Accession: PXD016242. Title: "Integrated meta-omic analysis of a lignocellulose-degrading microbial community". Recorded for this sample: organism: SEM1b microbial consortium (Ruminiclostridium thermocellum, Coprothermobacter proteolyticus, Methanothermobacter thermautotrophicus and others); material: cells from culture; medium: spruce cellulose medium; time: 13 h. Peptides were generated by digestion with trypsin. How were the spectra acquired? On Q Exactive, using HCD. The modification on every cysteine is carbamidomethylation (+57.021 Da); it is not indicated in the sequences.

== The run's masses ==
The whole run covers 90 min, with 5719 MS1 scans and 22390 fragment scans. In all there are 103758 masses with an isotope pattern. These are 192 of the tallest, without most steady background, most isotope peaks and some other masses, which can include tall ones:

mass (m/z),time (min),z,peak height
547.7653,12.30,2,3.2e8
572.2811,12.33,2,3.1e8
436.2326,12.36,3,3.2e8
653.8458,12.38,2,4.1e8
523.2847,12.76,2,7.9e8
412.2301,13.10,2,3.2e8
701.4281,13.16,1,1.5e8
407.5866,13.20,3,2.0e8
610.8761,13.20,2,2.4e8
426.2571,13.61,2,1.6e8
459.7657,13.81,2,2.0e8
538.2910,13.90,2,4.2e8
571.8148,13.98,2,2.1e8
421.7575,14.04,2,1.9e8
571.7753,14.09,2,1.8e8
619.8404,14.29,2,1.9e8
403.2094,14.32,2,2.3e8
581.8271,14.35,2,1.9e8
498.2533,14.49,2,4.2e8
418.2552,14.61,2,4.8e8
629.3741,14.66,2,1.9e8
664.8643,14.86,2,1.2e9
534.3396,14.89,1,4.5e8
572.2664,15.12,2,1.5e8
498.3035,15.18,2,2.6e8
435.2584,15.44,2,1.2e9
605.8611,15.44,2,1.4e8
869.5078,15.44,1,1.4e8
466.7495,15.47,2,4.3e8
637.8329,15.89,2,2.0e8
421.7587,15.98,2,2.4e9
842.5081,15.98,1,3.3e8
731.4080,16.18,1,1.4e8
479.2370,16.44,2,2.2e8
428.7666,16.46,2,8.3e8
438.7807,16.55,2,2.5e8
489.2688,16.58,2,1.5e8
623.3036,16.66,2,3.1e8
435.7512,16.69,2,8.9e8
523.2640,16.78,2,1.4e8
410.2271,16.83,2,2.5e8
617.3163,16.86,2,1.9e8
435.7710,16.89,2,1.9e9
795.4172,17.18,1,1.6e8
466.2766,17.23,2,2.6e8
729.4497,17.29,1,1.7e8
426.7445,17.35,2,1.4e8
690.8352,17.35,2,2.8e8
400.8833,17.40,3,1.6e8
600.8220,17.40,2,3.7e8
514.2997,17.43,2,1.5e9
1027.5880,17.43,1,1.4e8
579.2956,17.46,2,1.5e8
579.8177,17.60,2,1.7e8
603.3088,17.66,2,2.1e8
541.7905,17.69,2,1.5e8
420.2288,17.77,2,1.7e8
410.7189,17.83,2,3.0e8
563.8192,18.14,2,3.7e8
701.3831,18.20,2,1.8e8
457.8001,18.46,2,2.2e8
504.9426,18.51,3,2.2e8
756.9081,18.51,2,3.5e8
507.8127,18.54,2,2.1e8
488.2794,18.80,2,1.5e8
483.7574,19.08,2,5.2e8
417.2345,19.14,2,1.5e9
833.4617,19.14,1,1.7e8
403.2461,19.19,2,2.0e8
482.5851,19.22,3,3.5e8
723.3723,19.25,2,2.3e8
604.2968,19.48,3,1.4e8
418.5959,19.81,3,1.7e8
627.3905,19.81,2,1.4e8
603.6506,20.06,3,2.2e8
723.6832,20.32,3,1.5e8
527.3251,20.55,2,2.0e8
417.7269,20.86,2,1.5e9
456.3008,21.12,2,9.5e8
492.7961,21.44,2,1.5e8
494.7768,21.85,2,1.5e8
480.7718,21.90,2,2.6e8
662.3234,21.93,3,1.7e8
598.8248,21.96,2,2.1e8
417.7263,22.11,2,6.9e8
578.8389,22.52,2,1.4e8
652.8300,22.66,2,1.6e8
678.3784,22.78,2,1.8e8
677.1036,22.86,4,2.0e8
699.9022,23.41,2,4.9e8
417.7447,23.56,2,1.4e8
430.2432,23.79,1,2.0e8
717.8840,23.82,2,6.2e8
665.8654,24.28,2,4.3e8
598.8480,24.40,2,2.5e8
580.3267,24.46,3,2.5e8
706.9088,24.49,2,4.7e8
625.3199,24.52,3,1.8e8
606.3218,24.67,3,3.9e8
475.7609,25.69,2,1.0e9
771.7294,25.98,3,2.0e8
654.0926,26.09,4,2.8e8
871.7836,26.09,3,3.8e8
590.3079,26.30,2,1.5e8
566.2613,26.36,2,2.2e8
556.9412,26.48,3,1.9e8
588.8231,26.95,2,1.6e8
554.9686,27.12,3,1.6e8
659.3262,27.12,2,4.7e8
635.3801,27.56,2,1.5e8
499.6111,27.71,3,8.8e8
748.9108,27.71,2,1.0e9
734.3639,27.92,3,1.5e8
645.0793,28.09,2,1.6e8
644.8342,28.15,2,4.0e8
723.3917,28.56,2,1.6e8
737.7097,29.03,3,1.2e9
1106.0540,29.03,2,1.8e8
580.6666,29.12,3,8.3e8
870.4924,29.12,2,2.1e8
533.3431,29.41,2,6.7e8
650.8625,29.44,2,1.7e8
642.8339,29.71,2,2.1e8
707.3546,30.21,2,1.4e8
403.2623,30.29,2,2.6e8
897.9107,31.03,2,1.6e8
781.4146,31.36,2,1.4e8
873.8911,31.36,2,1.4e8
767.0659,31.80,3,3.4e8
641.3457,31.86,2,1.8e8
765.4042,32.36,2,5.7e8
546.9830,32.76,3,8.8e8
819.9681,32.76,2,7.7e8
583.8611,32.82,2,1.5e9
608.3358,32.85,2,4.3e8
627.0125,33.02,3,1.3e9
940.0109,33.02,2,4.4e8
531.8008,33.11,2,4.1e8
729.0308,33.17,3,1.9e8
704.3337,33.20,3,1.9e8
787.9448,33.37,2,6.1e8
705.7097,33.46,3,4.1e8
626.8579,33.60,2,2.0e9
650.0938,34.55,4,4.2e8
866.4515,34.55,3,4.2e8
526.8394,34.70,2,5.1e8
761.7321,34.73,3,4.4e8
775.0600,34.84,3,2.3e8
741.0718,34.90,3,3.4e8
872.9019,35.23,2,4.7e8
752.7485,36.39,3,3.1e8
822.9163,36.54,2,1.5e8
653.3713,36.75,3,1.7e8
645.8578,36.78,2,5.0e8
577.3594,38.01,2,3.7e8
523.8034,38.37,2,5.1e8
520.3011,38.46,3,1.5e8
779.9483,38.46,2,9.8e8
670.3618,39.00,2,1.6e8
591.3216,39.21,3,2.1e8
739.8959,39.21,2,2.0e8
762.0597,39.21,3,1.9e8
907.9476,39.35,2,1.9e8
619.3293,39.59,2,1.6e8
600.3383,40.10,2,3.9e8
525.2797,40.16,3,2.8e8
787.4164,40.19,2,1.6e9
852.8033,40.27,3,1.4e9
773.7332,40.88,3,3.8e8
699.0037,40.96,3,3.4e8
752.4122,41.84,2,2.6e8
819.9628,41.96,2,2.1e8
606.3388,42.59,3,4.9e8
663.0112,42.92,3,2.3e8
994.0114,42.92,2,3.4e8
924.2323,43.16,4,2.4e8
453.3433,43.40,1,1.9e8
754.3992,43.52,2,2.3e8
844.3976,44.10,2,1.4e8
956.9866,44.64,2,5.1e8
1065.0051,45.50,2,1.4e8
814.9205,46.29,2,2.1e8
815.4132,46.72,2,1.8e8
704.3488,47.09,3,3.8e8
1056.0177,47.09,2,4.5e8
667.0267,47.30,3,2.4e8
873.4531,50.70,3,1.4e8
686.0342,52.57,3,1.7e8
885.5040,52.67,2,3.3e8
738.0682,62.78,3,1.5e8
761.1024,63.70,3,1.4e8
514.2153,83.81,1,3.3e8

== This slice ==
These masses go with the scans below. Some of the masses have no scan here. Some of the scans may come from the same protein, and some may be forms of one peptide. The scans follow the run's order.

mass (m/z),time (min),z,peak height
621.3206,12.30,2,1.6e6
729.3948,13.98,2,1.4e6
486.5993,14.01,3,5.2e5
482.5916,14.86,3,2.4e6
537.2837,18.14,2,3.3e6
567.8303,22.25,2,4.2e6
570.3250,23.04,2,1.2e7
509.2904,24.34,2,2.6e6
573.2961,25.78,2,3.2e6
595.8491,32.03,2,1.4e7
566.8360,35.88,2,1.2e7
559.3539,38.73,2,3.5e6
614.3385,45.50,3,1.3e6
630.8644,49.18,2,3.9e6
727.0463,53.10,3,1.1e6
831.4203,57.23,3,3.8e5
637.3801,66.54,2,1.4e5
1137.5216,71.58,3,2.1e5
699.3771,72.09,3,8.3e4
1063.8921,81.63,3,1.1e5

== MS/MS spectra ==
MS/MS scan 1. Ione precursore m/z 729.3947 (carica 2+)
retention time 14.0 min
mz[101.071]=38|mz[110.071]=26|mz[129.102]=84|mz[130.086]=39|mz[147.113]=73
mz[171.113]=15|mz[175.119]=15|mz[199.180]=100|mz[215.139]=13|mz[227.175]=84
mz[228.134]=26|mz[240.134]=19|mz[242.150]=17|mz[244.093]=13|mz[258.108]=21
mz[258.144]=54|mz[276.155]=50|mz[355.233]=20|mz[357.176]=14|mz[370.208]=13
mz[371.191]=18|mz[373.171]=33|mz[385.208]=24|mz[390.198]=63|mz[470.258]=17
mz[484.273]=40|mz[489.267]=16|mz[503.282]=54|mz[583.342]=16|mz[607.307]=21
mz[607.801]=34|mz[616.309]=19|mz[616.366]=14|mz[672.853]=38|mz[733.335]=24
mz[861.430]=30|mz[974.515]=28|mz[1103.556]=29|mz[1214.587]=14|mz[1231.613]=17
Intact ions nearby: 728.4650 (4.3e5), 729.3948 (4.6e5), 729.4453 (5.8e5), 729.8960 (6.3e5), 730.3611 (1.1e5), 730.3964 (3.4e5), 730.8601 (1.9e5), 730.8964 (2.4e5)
Hits:
1) ILQELKEDNVEK - 0.98
From: Type IV pilus assembly protein PilM (Cthe_0184, A3DBU6, Acetivibrio thermocellus)
Peak identities: Q immonium 101.07, y1-H2O 129.10, y1-NH3 130.09, y1 147.11, a2 199.18, b2 227.18, int. LQ 242.15, int. QE 258.11, y2-H2O 258.14, y2 276.16, b3 355.23, int. LQE 371.19, int. KED 373.17, b4 484.27, y4 489.27, y10-H2O^2 607.31, y10-NH3^2 607.80, y10^2 616.31, y11^2 672.85, y6 733.34, y7 861.43, y8 974.52, y9 1103.56, y10-NH3 1214.59, y10 1231.61

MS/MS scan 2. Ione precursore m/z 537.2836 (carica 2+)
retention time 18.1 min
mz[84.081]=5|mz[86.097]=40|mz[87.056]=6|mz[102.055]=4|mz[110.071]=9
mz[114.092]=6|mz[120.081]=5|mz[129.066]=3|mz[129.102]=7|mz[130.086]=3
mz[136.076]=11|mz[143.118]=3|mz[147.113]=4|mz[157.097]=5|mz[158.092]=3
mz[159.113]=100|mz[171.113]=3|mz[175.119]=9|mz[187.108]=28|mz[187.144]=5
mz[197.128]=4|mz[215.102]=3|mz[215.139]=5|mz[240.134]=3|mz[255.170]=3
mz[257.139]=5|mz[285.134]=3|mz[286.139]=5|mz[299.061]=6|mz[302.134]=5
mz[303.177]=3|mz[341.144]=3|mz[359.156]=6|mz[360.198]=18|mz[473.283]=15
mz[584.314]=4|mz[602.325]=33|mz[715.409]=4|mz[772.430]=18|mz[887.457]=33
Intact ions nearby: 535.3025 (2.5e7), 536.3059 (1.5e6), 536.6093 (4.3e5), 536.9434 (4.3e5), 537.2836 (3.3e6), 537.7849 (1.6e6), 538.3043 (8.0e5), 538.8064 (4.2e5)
Hits:
1) SVDGIEIGAGR - 0.99
From: Putative branched-chain-amino-acid aminotransferase (ilvE, O27481, Methanothermobacter thermautotrophicus)
Peak identities: L/I immonium 86.10, E immonium 102.06, int. GA 129.07, int. GI-CO 143.12, y1-NH3 158.09, a2 159.11, int. GI 171.11, y1 175.12, b2 187.11, int. VD 215.10, int. DGI 286.14, b3 302.13, y3 303.18, b4-H2O 341.14, b4 359.16, y4 360.20, y5 473.28, y6-H2O 584.31, y6 602.33, y7 715.41, y8 772.43, y9 887.46

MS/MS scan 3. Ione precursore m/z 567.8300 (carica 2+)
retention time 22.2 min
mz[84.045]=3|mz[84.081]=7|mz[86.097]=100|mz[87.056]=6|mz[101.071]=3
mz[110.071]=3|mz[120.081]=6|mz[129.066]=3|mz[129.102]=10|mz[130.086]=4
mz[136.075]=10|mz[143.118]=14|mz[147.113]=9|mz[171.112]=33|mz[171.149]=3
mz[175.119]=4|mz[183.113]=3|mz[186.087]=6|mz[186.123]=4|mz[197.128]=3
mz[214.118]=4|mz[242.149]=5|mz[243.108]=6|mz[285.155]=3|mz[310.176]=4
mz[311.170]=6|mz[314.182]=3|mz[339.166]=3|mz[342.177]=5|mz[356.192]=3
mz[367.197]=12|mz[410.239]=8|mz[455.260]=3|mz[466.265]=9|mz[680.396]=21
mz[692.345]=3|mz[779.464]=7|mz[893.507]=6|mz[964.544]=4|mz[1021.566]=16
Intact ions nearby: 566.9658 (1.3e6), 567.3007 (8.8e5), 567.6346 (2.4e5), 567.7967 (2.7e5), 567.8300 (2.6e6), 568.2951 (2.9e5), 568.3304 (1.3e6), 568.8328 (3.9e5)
Hits:
1) IGANVLTVGYK - 0.99
From: ABC transport system permease protein (Cthe_1761, A3DGA3, Acetivibrio thermocellus)
Peak identities: K-NH3 immonium 84.08, L/I immonium 86.10, N immonium 87.06, int. GA-CO 101.07, int. GA 129.07, y1-H2O 129.10, y1-NH3 130.09, Y immonium 136.08, a2 143.12, y1 147.11, b2 171.11, int. AN 186.09, int. NV-CO 186.12, int. NV 214.12, b3 242.15, int. GAN 243.11, int. ANV 285.16, y2 310.18, b4-NH3 339.17, int. GANV 342.18, b4 356.19, y3 367.20, b5 455.26, y4 466.27, y6 680.40, y7 779.46, y8 893.51, y9 964.54, y10 1021.57

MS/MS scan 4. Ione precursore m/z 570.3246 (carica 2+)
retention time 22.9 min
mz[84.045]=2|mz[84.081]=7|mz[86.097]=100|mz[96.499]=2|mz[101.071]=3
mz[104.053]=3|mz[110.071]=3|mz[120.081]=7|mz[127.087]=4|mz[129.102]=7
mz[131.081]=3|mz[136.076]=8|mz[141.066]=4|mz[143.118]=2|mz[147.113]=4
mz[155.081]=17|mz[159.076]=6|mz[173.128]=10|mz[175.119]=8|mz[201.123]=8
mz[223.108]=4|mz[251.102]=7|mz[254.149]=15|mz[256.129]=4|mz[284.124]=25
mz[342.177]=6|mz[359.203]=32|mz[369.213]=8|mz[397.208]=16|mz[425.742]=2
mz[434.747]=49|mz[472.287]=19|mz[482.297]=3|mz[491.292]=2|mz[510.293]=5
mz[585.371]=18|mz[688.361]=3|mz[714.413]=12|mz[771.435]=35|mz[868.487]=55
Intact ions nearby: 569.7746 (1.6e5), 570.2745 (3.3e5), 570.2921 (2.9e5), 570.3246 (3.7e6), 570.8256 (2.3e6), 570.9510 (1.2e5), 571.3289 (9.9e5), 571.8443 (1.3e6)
Hits:
1) ASLPGEIIPSR - 0.99
From: D-alanine--D-alanine ligase (ddl, F4LU35, Tepidanaerobacter acetatoxydans)
Peak identities: E-H2O immonium 84.05, L/I immonium 86.10, int. PG-CO 127.09, a2 131.08, b2-H2O 141.07, int. PG 155.08, b2 159.08, int. SL-CO 173.13, y1 175.12, int. SL 201.12, b3-H2O 254.15, int. PGE 284.12, y3-NH3 342.18, y3 359.20, b4 369.21, int. LPGE 397.21, y8-H2O^2 425.74, y8^2 434.75, y4 472.29, y9^2 491.29, int. PGEII 510.29, y5 585.37, y6 714.41, y7 771.44, y8 868.49

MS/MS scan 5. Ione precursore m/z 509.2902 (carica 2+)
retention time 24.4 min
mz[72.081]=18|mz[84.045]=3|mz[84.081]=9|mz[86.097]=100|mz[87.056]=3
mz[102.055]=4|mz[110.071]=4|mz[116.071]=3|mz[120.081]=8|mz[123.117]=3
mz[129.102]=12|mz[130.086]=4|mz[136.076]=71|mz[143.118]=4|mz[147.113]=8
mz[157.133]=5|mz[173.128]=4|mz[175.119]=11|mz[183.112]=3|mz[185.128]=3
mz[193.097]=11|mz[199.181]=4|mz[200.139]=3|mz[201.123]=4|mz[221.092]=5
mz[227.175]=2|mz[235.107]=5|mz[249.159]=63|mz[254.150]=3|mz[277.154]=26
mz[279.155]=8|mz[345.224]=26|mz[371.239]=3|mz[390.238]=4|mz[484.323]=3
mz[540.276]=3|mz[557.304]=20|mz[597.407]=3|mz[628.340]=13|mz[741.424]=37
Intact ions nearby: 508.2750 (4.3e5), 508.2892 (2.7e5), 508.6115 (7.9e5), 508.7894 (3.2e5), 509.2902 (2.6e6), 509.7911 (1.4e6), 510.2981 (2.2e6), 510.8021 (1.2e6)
Hits:
1) LYLTHKDK - 0.85
From: CRISPR-associated protein Cas5h (SAMN05660923_01406, A0A1H2XCA2, Tepidimicrobium xylanilyticum)
Peak identities: K-NH3 immonium 84.08, L/I immonium 86.10, H immonium 110.07, y1-H2O 129.10, y1-NH3 130.09, Y immonium 136.08, y1 147.11, a2 249.16, b2 277.15, b3 390.24, b5 628.34, y6 741.42

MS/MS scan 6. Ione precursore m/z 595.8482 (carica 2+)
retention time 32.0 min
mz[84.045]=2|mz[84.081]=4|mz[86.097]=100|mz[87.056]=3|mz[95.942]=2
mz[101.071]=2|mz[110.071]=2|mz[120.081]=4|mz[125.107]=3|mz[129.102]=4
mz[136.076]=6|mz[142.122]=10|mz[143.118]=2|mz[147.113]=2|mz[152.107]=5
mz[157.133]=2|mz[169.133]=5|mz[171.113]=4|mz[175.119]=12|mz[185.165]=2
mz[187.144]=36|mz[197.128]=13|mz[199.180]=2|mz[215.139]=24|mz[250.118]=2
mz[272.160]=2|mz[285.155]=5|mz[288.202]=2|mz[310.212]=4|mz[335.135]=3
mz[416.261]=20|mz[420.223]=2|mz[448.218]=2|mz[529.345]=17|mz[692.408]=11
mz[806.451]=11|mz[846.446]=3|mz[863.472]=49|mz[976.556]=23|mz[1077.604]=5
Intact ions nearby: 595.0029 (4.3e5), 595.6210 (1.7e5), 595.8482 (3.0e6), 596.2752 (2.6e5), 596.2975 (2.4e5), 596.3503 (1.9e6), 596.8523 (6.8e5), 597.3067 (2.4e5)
Hits: unknown

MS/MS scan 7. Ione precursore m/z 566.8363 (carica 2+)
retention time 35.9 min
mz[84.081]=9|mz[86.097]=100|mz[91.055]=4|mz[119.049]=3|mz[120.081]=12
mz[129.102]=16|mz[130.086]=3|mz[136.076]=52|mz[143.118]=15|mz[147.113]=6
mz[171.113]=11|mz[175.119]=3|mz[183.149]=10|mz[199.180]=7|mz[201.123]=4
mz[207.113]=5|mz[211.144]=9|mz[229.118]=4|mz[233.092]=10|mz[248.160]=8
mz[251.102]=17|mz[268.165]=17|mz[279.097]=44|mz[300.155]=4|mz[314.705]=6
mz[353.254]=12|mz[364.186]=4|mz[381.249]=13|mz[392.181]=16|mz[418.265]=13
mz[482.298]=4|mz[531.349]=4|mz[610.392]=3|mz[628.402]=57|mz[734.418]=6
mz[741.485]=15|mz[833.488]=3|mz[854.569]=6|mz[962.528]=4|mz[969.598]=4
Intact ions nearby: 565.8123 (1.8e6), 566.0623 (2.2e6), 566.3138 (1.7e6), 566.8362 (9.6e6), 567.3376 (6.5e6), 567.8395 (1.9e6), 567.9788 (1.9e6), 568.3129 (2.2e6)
Hits:
1) YDIIPIGITK - 0.99
From: D-alanine--D-alanine ligase (ddl, F4LU35, Tepidanaerobacter acetatoxydans)
Peak identities: K-NH3 immonium 84.08, L/I immonium 86.10, y1-H2O 129.10, y1-NH3 130.09, Y immonium 136.08, int. IG-CO 143.12, y1 147.11, int. IG 171.11, int. IP-CO 183.15, int. DI-CO 201.12, int. IP 211.14, int. DI 229.12, y2 248.16, a2 251.10, int. PIG 268.17, b2 279.10, y6^2 314.71, a3 364.19, int. IPIG 381.25, b3 392.18, y4 418.27, int. PIGIT 482.30, y5 531.35, y6-H2O 610.39, y6 628.40, y7 741.49, y8 854.57, y9 969.60

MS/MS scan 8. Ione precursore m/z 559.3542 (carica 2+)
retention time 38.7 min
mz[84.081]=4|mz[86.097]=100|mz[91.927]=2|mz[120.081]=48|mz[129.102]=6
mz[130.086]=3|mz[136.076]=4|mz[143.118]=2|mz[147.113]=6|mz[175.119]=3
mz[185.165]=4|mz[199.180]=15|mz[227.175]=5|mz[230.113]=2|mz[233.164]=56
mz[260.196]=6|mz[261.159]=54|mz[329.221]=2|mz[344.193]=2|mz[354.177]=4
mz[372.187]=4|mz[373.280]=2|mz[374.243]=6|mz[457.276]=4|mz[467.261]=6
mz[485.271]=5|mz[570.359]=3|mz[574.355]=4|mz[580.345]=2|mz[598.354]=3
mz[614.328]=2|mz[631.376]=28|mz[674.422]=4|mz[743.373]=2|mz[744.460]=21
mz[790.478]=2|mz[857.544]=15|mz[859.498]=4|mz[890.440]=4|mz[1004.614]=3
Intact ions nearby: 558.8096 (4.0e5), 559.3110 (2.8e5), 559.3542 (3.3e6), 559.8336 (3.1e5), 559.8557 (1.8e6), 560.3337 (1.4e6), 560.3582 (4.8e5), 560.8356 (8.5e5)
Hits:
1) IFIIGGGSLLK - 0.99
From: Type IV pilus assembly protein PilM (Cthe_0184, A3DBU6, Acetivibrio thermocellus)
Peak identities: K-NH3 immonium 84.08, L/I immonium 86.10, F immonium 120.08, y1-H2O 129.10, y1-NH3 130.09, y1 147.11, int. II-CO 199.18, int. II 227.18, a2 233.16, y2 260.20, b2 261.16, y3 373.28, b3 374.24, y6 574.36, y7 631.38, y8 744.46, y9 857.54, y10 1004.61

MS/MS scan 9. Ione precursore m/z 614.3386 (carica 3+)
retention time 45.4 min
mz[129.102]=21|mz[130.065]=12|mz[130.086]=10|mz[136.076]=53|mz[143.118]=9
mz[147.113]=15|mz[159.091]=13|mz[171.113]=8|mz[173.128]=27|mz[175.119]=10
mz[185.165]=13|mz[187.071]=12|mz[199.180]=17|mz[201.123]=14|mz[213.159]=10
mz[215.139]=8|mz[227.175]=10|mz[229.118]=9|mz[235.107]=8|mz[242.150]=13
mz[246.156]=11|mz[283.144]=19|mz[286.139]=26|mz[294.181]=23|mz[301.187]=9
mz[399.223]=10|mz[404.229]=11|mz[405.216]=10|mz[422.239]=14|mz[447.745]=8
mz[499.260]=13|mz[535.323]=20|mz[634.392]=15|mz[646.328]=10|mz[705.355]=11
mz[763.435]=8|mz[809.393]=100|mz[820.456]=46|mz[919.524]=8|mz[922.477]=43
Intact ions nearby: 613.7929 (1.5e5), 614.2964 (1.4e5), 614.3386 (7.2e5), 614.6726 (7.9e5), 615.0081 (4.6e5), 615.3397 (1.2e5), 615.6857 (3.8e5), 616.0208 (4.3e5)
Hits:
1) YFNRLDIVGEVLQFK - 0.99
From: ABC transport system permease protein (Cthe_1761, A3DGA3, Acetivibrio thermocellus)
Peak identities: y1-H2O 129.10, y1-NH3 130.09, Y immonium 136.08, y1 147.11, int. IV-CO 185.17, int. GE 187.07, int. LD-CO 201.12, int. IV 213.16, int. LD 229.12, int. LQ 242.15, a2 283.14, int. VGE 286.14, y2 294.18, int. IVGE 399.22, y3-H2O 404.23, y3-NH3 405.22, y3 422.24, int. NRLD 499.26, y4 535.32, y5 634.39, y6 763.44, b6 809.39, y7 820.46, y8 919.52, b7 922.48

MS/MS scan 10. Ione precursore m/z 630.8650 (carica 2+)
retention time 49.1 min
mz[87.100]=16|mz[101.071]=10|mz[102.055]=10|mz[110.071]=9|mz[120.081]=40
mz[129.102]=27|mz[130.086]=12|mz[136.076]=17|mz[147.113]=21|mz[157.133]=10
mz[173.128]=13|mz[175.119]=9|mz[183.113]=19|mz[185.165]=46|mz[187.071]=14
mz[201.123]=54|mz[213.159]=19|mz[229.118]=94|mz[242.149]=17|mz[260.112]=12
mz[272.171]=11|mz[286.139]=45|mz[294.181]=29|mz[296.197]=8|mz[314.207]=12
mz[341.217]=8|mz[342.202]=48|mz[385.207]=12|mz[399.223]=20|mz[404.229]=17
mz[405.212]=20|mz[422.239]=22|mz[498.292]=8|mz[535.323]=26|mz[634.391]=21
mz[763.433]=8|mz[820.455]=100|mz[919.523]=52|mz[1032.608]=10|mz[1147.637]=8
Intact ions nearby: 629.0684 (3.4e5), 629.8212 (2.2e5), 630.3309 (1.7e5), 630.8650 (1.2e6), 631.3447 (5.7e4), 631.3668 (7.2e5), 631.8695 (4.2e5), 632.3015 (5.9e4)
Relative to scan 9, the neutral mass is about 580.28 Da lighter. Shared peaks include scan 9's y1, y2, y3, y4, y5, y6, y7 and y8. Moved by the same mass: that scan's b6 to 229.12 (b2 here), b7 to 342.20 (b3 here).
Hits:
1) LDIVGEVLQFK - 0.99
From: ABC transport system permease protein (Cthe_1761, A3DGA3, Acetivibrio thermocellus)
Peak identities: Q immonium 101.07, E immonium 102.06, F immonium 120.08, y1-H2O 129.10, y1-NH3 130.09, y1 147.11, int. IV-CO 185.17, int. GE 187.07, a2 201.12, int. IV 213.16, b2 229.12, int. LQ 242.15, int. VGE 286.14, y2 294.18, a3 314.21, int. VLQ 341.22, b3 342.20, int. DIVG 385.21, int. IVGE 399.22, y3-H2O 404.23, y3-NH3 405.21, y3 422.24, b5 498.29, y4 535.32, y5 634.39, y6 763.43, y7 820.46, y8 919.52, y9 1032.61, y10 1147.64

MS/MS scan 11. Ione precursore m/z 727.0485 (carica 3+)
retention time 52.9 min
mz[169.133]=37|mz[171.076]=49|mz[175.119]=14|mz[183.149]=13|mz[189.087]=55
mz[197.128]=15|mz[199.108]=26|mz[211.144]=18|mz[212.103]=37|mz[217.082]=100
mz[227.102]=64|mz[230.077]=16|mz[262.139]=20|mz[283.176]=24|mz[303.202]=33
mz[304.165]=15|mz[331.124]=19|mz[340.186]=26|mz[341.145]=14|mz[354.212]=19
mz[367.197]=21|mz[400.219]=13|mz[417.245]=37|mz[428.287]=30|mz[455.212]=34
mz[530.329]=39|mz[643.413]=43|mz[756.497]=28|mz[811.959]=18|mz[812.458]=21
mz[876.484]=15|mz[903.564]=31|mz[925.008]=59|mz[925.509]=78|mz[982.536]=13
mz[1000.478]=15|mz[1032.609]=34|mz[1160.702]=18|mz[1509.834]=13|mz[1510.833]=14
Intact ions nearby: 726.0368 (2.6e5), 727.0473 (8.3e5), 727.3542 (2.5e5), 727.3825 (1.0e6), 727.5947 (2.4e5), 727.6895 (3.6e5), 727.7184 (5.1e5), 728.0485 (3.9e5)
Hits:
1) TDNPELDSFKEFLLLNGVK - 0.99
From: AAA ATPase central domain protein (Cthe_2276, A3DHP9, Acetivibrio thermocellus)
Peak identities: a2 189.09, int. PE-CO 199.11, int. NP 212.10, b2 217.08, int. PE 227.10, int. DN 230.08, y3 303.20, b3 331.12, int. PEL 340.19, int. NPE 341.15, y4-NH3 400.22, y4 417.25, int. PELD 455.21, y5 530.33, y6 643.41, y7 756.50, y14^2 811.96, y14^2 isotope 812.46, y15^2 876.48, y8 903.56, y16^2 925.01, y16^2 isotope 925.51, y9 1032.61, y10 1160.70, y13 1509.83, y13 isotope 1510.83

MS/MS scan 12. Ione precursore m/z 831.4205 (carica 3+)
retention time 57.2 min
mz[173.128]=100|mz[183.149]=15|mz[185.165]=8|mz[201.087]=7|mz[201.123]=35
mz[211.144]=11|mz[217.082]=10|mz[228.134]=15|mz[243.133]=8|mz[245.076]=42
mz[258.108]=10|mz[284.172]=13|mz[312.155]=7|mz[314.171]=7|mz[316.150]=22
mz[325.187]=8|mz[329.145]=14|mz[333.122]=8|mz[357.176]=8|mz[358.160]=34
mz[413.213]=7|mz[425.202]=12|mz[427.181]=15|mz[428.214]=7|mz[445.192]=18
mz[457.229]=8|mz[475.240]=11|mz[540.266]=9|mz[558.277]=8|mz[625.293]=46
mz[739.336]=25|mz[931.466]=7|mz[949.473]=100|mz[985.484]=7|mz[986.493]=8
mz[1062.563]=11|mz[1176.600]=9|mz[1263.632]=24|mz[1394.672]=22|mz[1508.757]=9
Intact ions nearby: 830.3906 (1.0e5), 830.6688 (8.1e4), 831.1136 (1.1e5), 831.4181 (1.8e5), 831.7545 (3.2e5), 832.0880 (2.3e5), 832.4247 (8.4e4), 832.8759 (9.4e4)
Hits:
1) SIDELVQEAIMSNLPINPDEHK - 0.99
From: Type IV pilus assembly protein PilM (Cthe_0184, A3DBU6, Acetivibrio thermocellus)
Peak identities: a2 173.13, int. LP-CO 183.15, int. EA 201.09, b2 201.12, int. LP 211.14, int. DE-CO 217.08, int. VQ 228.13, int. EL 243.13, int. DE 245.08, int. QE 258.11, y2 284.17, int. EAI 314.17, b3 316.15, int. NLP 325.19, int. QEA 329.15, int. MSN 333.12, int. VQE 357.18, int. IDE 358.16, y3 413.21, b4-H2O 427.18, int. VQEA 428.21, b4 445.19, int. DELV 457.23, y8^2 475.24, b5-H2O 540.27, b5 558.28, y5 625.29, y6 739.34, y8-H2O 931.47, y8 949.47, b9 985.48, b9 isotope 986.49, y9 1062.56, y10 1176.60, y11 1263.63, y12 1394.67

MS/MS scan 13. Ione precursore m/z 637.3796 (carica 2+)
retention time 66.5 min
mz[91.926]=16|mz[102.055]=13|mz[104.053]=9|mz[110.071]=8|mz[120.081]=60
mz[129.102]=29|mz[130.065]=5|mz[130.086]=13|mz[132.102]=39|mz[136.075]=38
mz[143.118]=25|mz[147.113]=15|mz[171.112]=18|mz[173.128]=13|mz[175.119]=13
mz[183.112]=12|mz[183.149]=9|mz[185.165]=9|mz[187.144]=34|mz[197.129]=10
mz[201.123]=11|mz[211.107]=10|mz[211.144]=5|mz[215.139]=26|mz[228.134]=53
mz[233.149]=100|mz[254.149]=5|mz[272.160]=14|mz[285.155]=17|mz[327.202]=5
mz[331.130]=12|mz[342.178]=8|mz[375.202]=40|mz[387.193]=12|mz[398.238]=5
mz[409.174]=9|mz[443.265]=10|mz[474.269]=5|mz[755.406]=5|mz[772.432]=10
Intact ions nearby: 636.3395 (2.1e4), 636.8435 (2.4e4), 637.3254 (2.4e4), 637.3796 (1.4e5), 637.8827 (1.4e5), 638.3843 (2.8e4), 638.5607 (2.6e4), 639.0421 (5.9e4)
Hits:
1) LNFLVNAVGITL - 0.85
From: Type IV pilus assembly protein PilM (Cthe_0184, A3DBU6, Acetivibrio thermocellus)
Peak identities: F immonium 120.08, y1 132.10, int. AV-CO 143.12, int. AV 171.11, b2-NH3 211.11, y2-H2O 215.14, b2 228.13, y2 233.15, int. GIT-H2O 254.15, int. GIT 272.16, int. VNA 285.16, int. LVN 327.20, int. NAVG 342.18, b3 375.20, int. LVNA 398.24, int. NFLV 474.27, b7-NH3 755.41, b7 772.43

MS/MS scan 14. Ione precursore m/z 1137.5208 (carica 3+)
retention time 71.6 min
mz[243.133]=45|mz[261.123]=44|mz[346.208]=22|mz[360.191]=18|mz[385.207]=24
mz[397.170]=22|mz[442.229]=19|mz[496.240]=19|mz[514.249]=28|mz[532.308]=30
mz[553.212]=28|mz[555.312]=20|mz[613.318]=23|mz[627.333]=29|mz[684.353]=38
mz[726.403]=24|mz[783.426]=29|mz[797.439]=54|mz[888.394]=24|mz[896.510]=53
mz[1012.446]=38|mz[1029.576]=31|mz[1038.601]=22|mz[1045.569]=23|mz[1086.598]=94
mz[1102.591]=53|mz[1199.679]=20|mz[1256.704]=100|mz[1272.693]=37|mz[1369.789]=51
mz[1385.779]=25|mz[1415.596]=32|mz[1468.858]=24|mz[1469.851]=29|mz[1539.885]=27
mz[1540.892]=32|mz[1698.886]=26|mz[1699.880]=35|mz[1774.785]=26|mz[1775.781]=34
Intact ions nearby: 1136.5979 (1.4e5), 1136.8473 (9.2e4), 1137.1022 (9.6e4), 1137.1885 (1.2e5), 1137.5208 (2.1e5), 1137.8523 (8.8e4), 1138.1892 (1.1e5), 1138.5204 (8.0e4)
Hits:
1) GEDGTVQ[+0.9840]SLFELMNIPYVSCGVTSSAICMDK selected as M+1 - 0.30
2) GEDGTVQSLFELMNIPYVSCGVTSSAICMDK selected as M+2 - 0.20
From: D-alanine--D-alanine ligase (ddl, F4LU35, Tepidanaerobacter acetatoxydans), if the peptide is right
Peak identities (top candidate): y4 553.21, b9 888.39, y9 1012.45, y13 1415.60, y16 1774.79, y16 isotope 1775.78

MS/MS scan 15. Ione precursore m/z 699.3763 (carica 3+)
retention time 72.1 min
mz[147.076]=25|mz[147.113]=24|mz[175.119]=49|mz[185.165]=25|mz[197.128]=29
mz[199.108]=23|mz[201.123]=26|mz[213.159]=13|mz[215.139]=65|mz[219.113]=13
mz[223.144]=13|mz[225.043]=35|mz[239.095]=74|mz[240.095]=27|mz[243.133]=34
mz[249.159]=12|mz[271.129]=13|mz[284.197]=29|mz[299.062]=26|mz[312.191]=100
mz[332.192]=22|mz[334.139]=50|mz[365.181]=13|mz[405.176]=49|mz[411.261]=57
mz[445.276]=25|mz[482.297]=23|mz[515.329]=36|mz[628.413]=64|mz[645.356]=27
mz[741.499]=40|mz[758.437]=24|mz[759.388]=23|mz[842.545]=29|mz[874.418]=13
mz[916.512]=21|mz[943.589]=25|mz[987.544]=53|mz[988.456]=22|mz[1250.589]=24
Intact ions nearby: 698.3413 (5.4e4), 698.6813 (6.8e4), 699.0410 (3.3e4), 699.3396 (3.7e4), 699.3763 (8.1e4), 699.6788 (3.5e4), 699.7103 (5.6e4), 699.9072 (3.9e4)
Hits:
1) DAFAVIDFGSETTIINILR selected as M+1 - 0.90
From: Type IV pilus assembly protein PilM (Cthe_0184, A3DBU6, Acetivibrio thermocellus)
Peak identities: y1 175.12, int. AVI 284.20, b3 334.14, b4 405.18, y4 515.33, y5 628.41, y6 741.50, y7 842.55, y8 943.59

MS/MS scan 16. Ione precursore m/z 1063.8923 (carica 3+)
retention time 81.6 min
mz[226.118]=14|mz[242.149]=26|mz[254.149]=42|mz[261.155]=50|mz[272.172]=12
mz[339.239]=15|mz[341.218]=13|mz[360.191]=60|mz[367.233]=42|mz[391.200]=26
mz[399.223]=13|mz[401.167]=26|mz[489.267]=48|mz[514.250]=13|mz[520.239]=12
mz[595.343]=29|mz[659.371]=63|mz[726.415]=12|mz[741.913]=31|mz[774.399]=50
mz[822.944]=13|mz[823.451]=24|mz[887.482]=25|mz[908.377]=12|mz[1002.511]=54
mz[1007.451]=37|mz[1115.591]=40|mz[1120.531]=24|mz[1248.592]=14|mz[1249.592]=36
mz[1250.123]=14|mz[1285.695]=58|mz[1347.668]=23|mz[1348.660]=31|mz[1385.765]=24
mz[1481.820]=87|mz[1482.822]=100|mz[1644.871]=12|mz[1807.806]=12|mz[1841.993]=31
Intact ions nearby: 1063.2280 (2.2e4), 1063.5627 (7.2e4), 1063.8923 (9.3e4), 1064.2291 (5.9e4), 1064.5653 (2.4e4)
Hits:
1) GLADYMEQVLQVPVYPVGLLDIDGIDINK selected as M+2 - 0.98
From: Type IV pilus assembly protein PilM (Cthe_0184, A3DBU6, Acetivibrio thermocellus)
Peak identities: b3 242.15, int. PVG 254.15, y2 261.16, int. QVL 341.22, int. PVY 360.19, int. PVGL 367.23, int. GLLD 399.22, int. DIDG 401.17, y4 489.27, b5 520.24, int. PVGLLD 595.34, y6 659.37, y7 774.40, y15^2 822.94, y15^2 isotope 823.45, y8 887.48, b8 908.38, y9 1002.51, b9 1007.45, y10 1115.59, b10 1120.53, b11 1248.59, b11 isotope 1249.59, y12 1285.70, b12 1347.67, b12 isotope 1348.66, y14 1481.82, y14 isotope 1482.82, y15 1644.87

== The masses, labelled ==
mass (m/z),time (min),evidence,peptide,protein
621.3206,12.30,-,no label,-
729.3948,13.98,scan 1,ILQELKEDNVEK,Type IV pilus assembly protein PilM (A3DBU6)
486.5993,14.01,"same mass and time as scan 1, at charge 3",ILQELKEDNVEK,Type IV pilus assembly protein PilM (A3DBU6)
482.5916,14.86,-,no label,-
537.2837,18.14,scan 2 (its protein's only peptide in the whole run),SVDGIEIGAGR,ilvE (rests on one peptide)
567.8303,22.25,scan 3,IGANVLTVGYK,ABC transport system permease protein (A3DGA3)
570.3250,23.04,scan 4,ASLPGEIIPSR,ddl
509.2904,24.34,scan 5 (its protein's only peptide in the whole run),LYLTHKDK,CRISPR-associated protein Cas5h (A0A1H2XCA2) (rests on one peptide)
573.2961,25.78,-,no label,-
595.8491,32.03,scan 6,no label,-
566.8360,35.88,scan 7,YDIIPIGITK,ddl
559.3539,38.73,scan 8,IFIIGGGSLLK,Type IV pilus assembly protein PilM (A3DBU6)
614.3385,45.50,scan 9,YFNRLDIVGEVLQFK,ABC transport system permease protein (A3DGA3)
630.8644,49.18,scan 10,LDIVGEVLQFK,ABC transport system permease protein (A3DGA3)
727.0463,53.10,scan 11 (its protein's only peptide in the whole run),TDNPELDSFKEFLLLNGVK,AAA ATPase central domain protein (A3DHP9) (rests on one peptide)
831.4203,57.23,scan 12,SIDELVQEAIMSNLPINPDEHK,Type IV pilus assembly protein PilM (A3DBU6)
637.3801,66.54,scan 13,LNFLVNAVGITL,Type IV pilus assembly protein PilM (A3DBU6)
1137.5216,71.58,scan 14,GEDGTVQ[+0.9840]SLFELMNIPYVSCGVTSSAICMDK selected as M+1 (only a guess),"ddl, if the peptide is right"
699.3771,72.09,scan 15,DAFAVIDFGSETTIINILR selected as M+1,Type IV pilus assembly protein PilM (A3DBU6)
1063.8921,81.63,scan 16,GLADYMEQVLQVPVYPVGLLDIDGIDINK selected as M+2,Type IV pilus assembly protein PilM (A3DBU6)

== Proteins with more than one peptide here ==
- Scans 1, 8, 12, 13, 15 and 16: 6 peptides of Type IV pilus assembly protein PilM (Cthe_0184, A3DBU6, Acetivibrio thermocellus). These scans cover residues 100-121, 126-137, 202-220, 310-349 and 356-367 of its 367 residues.
- Scans 3, 9 and 10: 3 peptides of ABC transport system permease protein (Cthe_1761, A3DGA3, Acetivibrio thermocellus). These scans cover residues 56-66 and 158-172 of its 402 residues.
- Scans 4 and 7: 2 peptides of D-alanine--D-alanine ligase (ddl, F4LU35, Tepidanaerobacter acetatoxydans). These scans cover residues 36-45 and 240-250 of its 363 residues. Scan 14 may belong here too.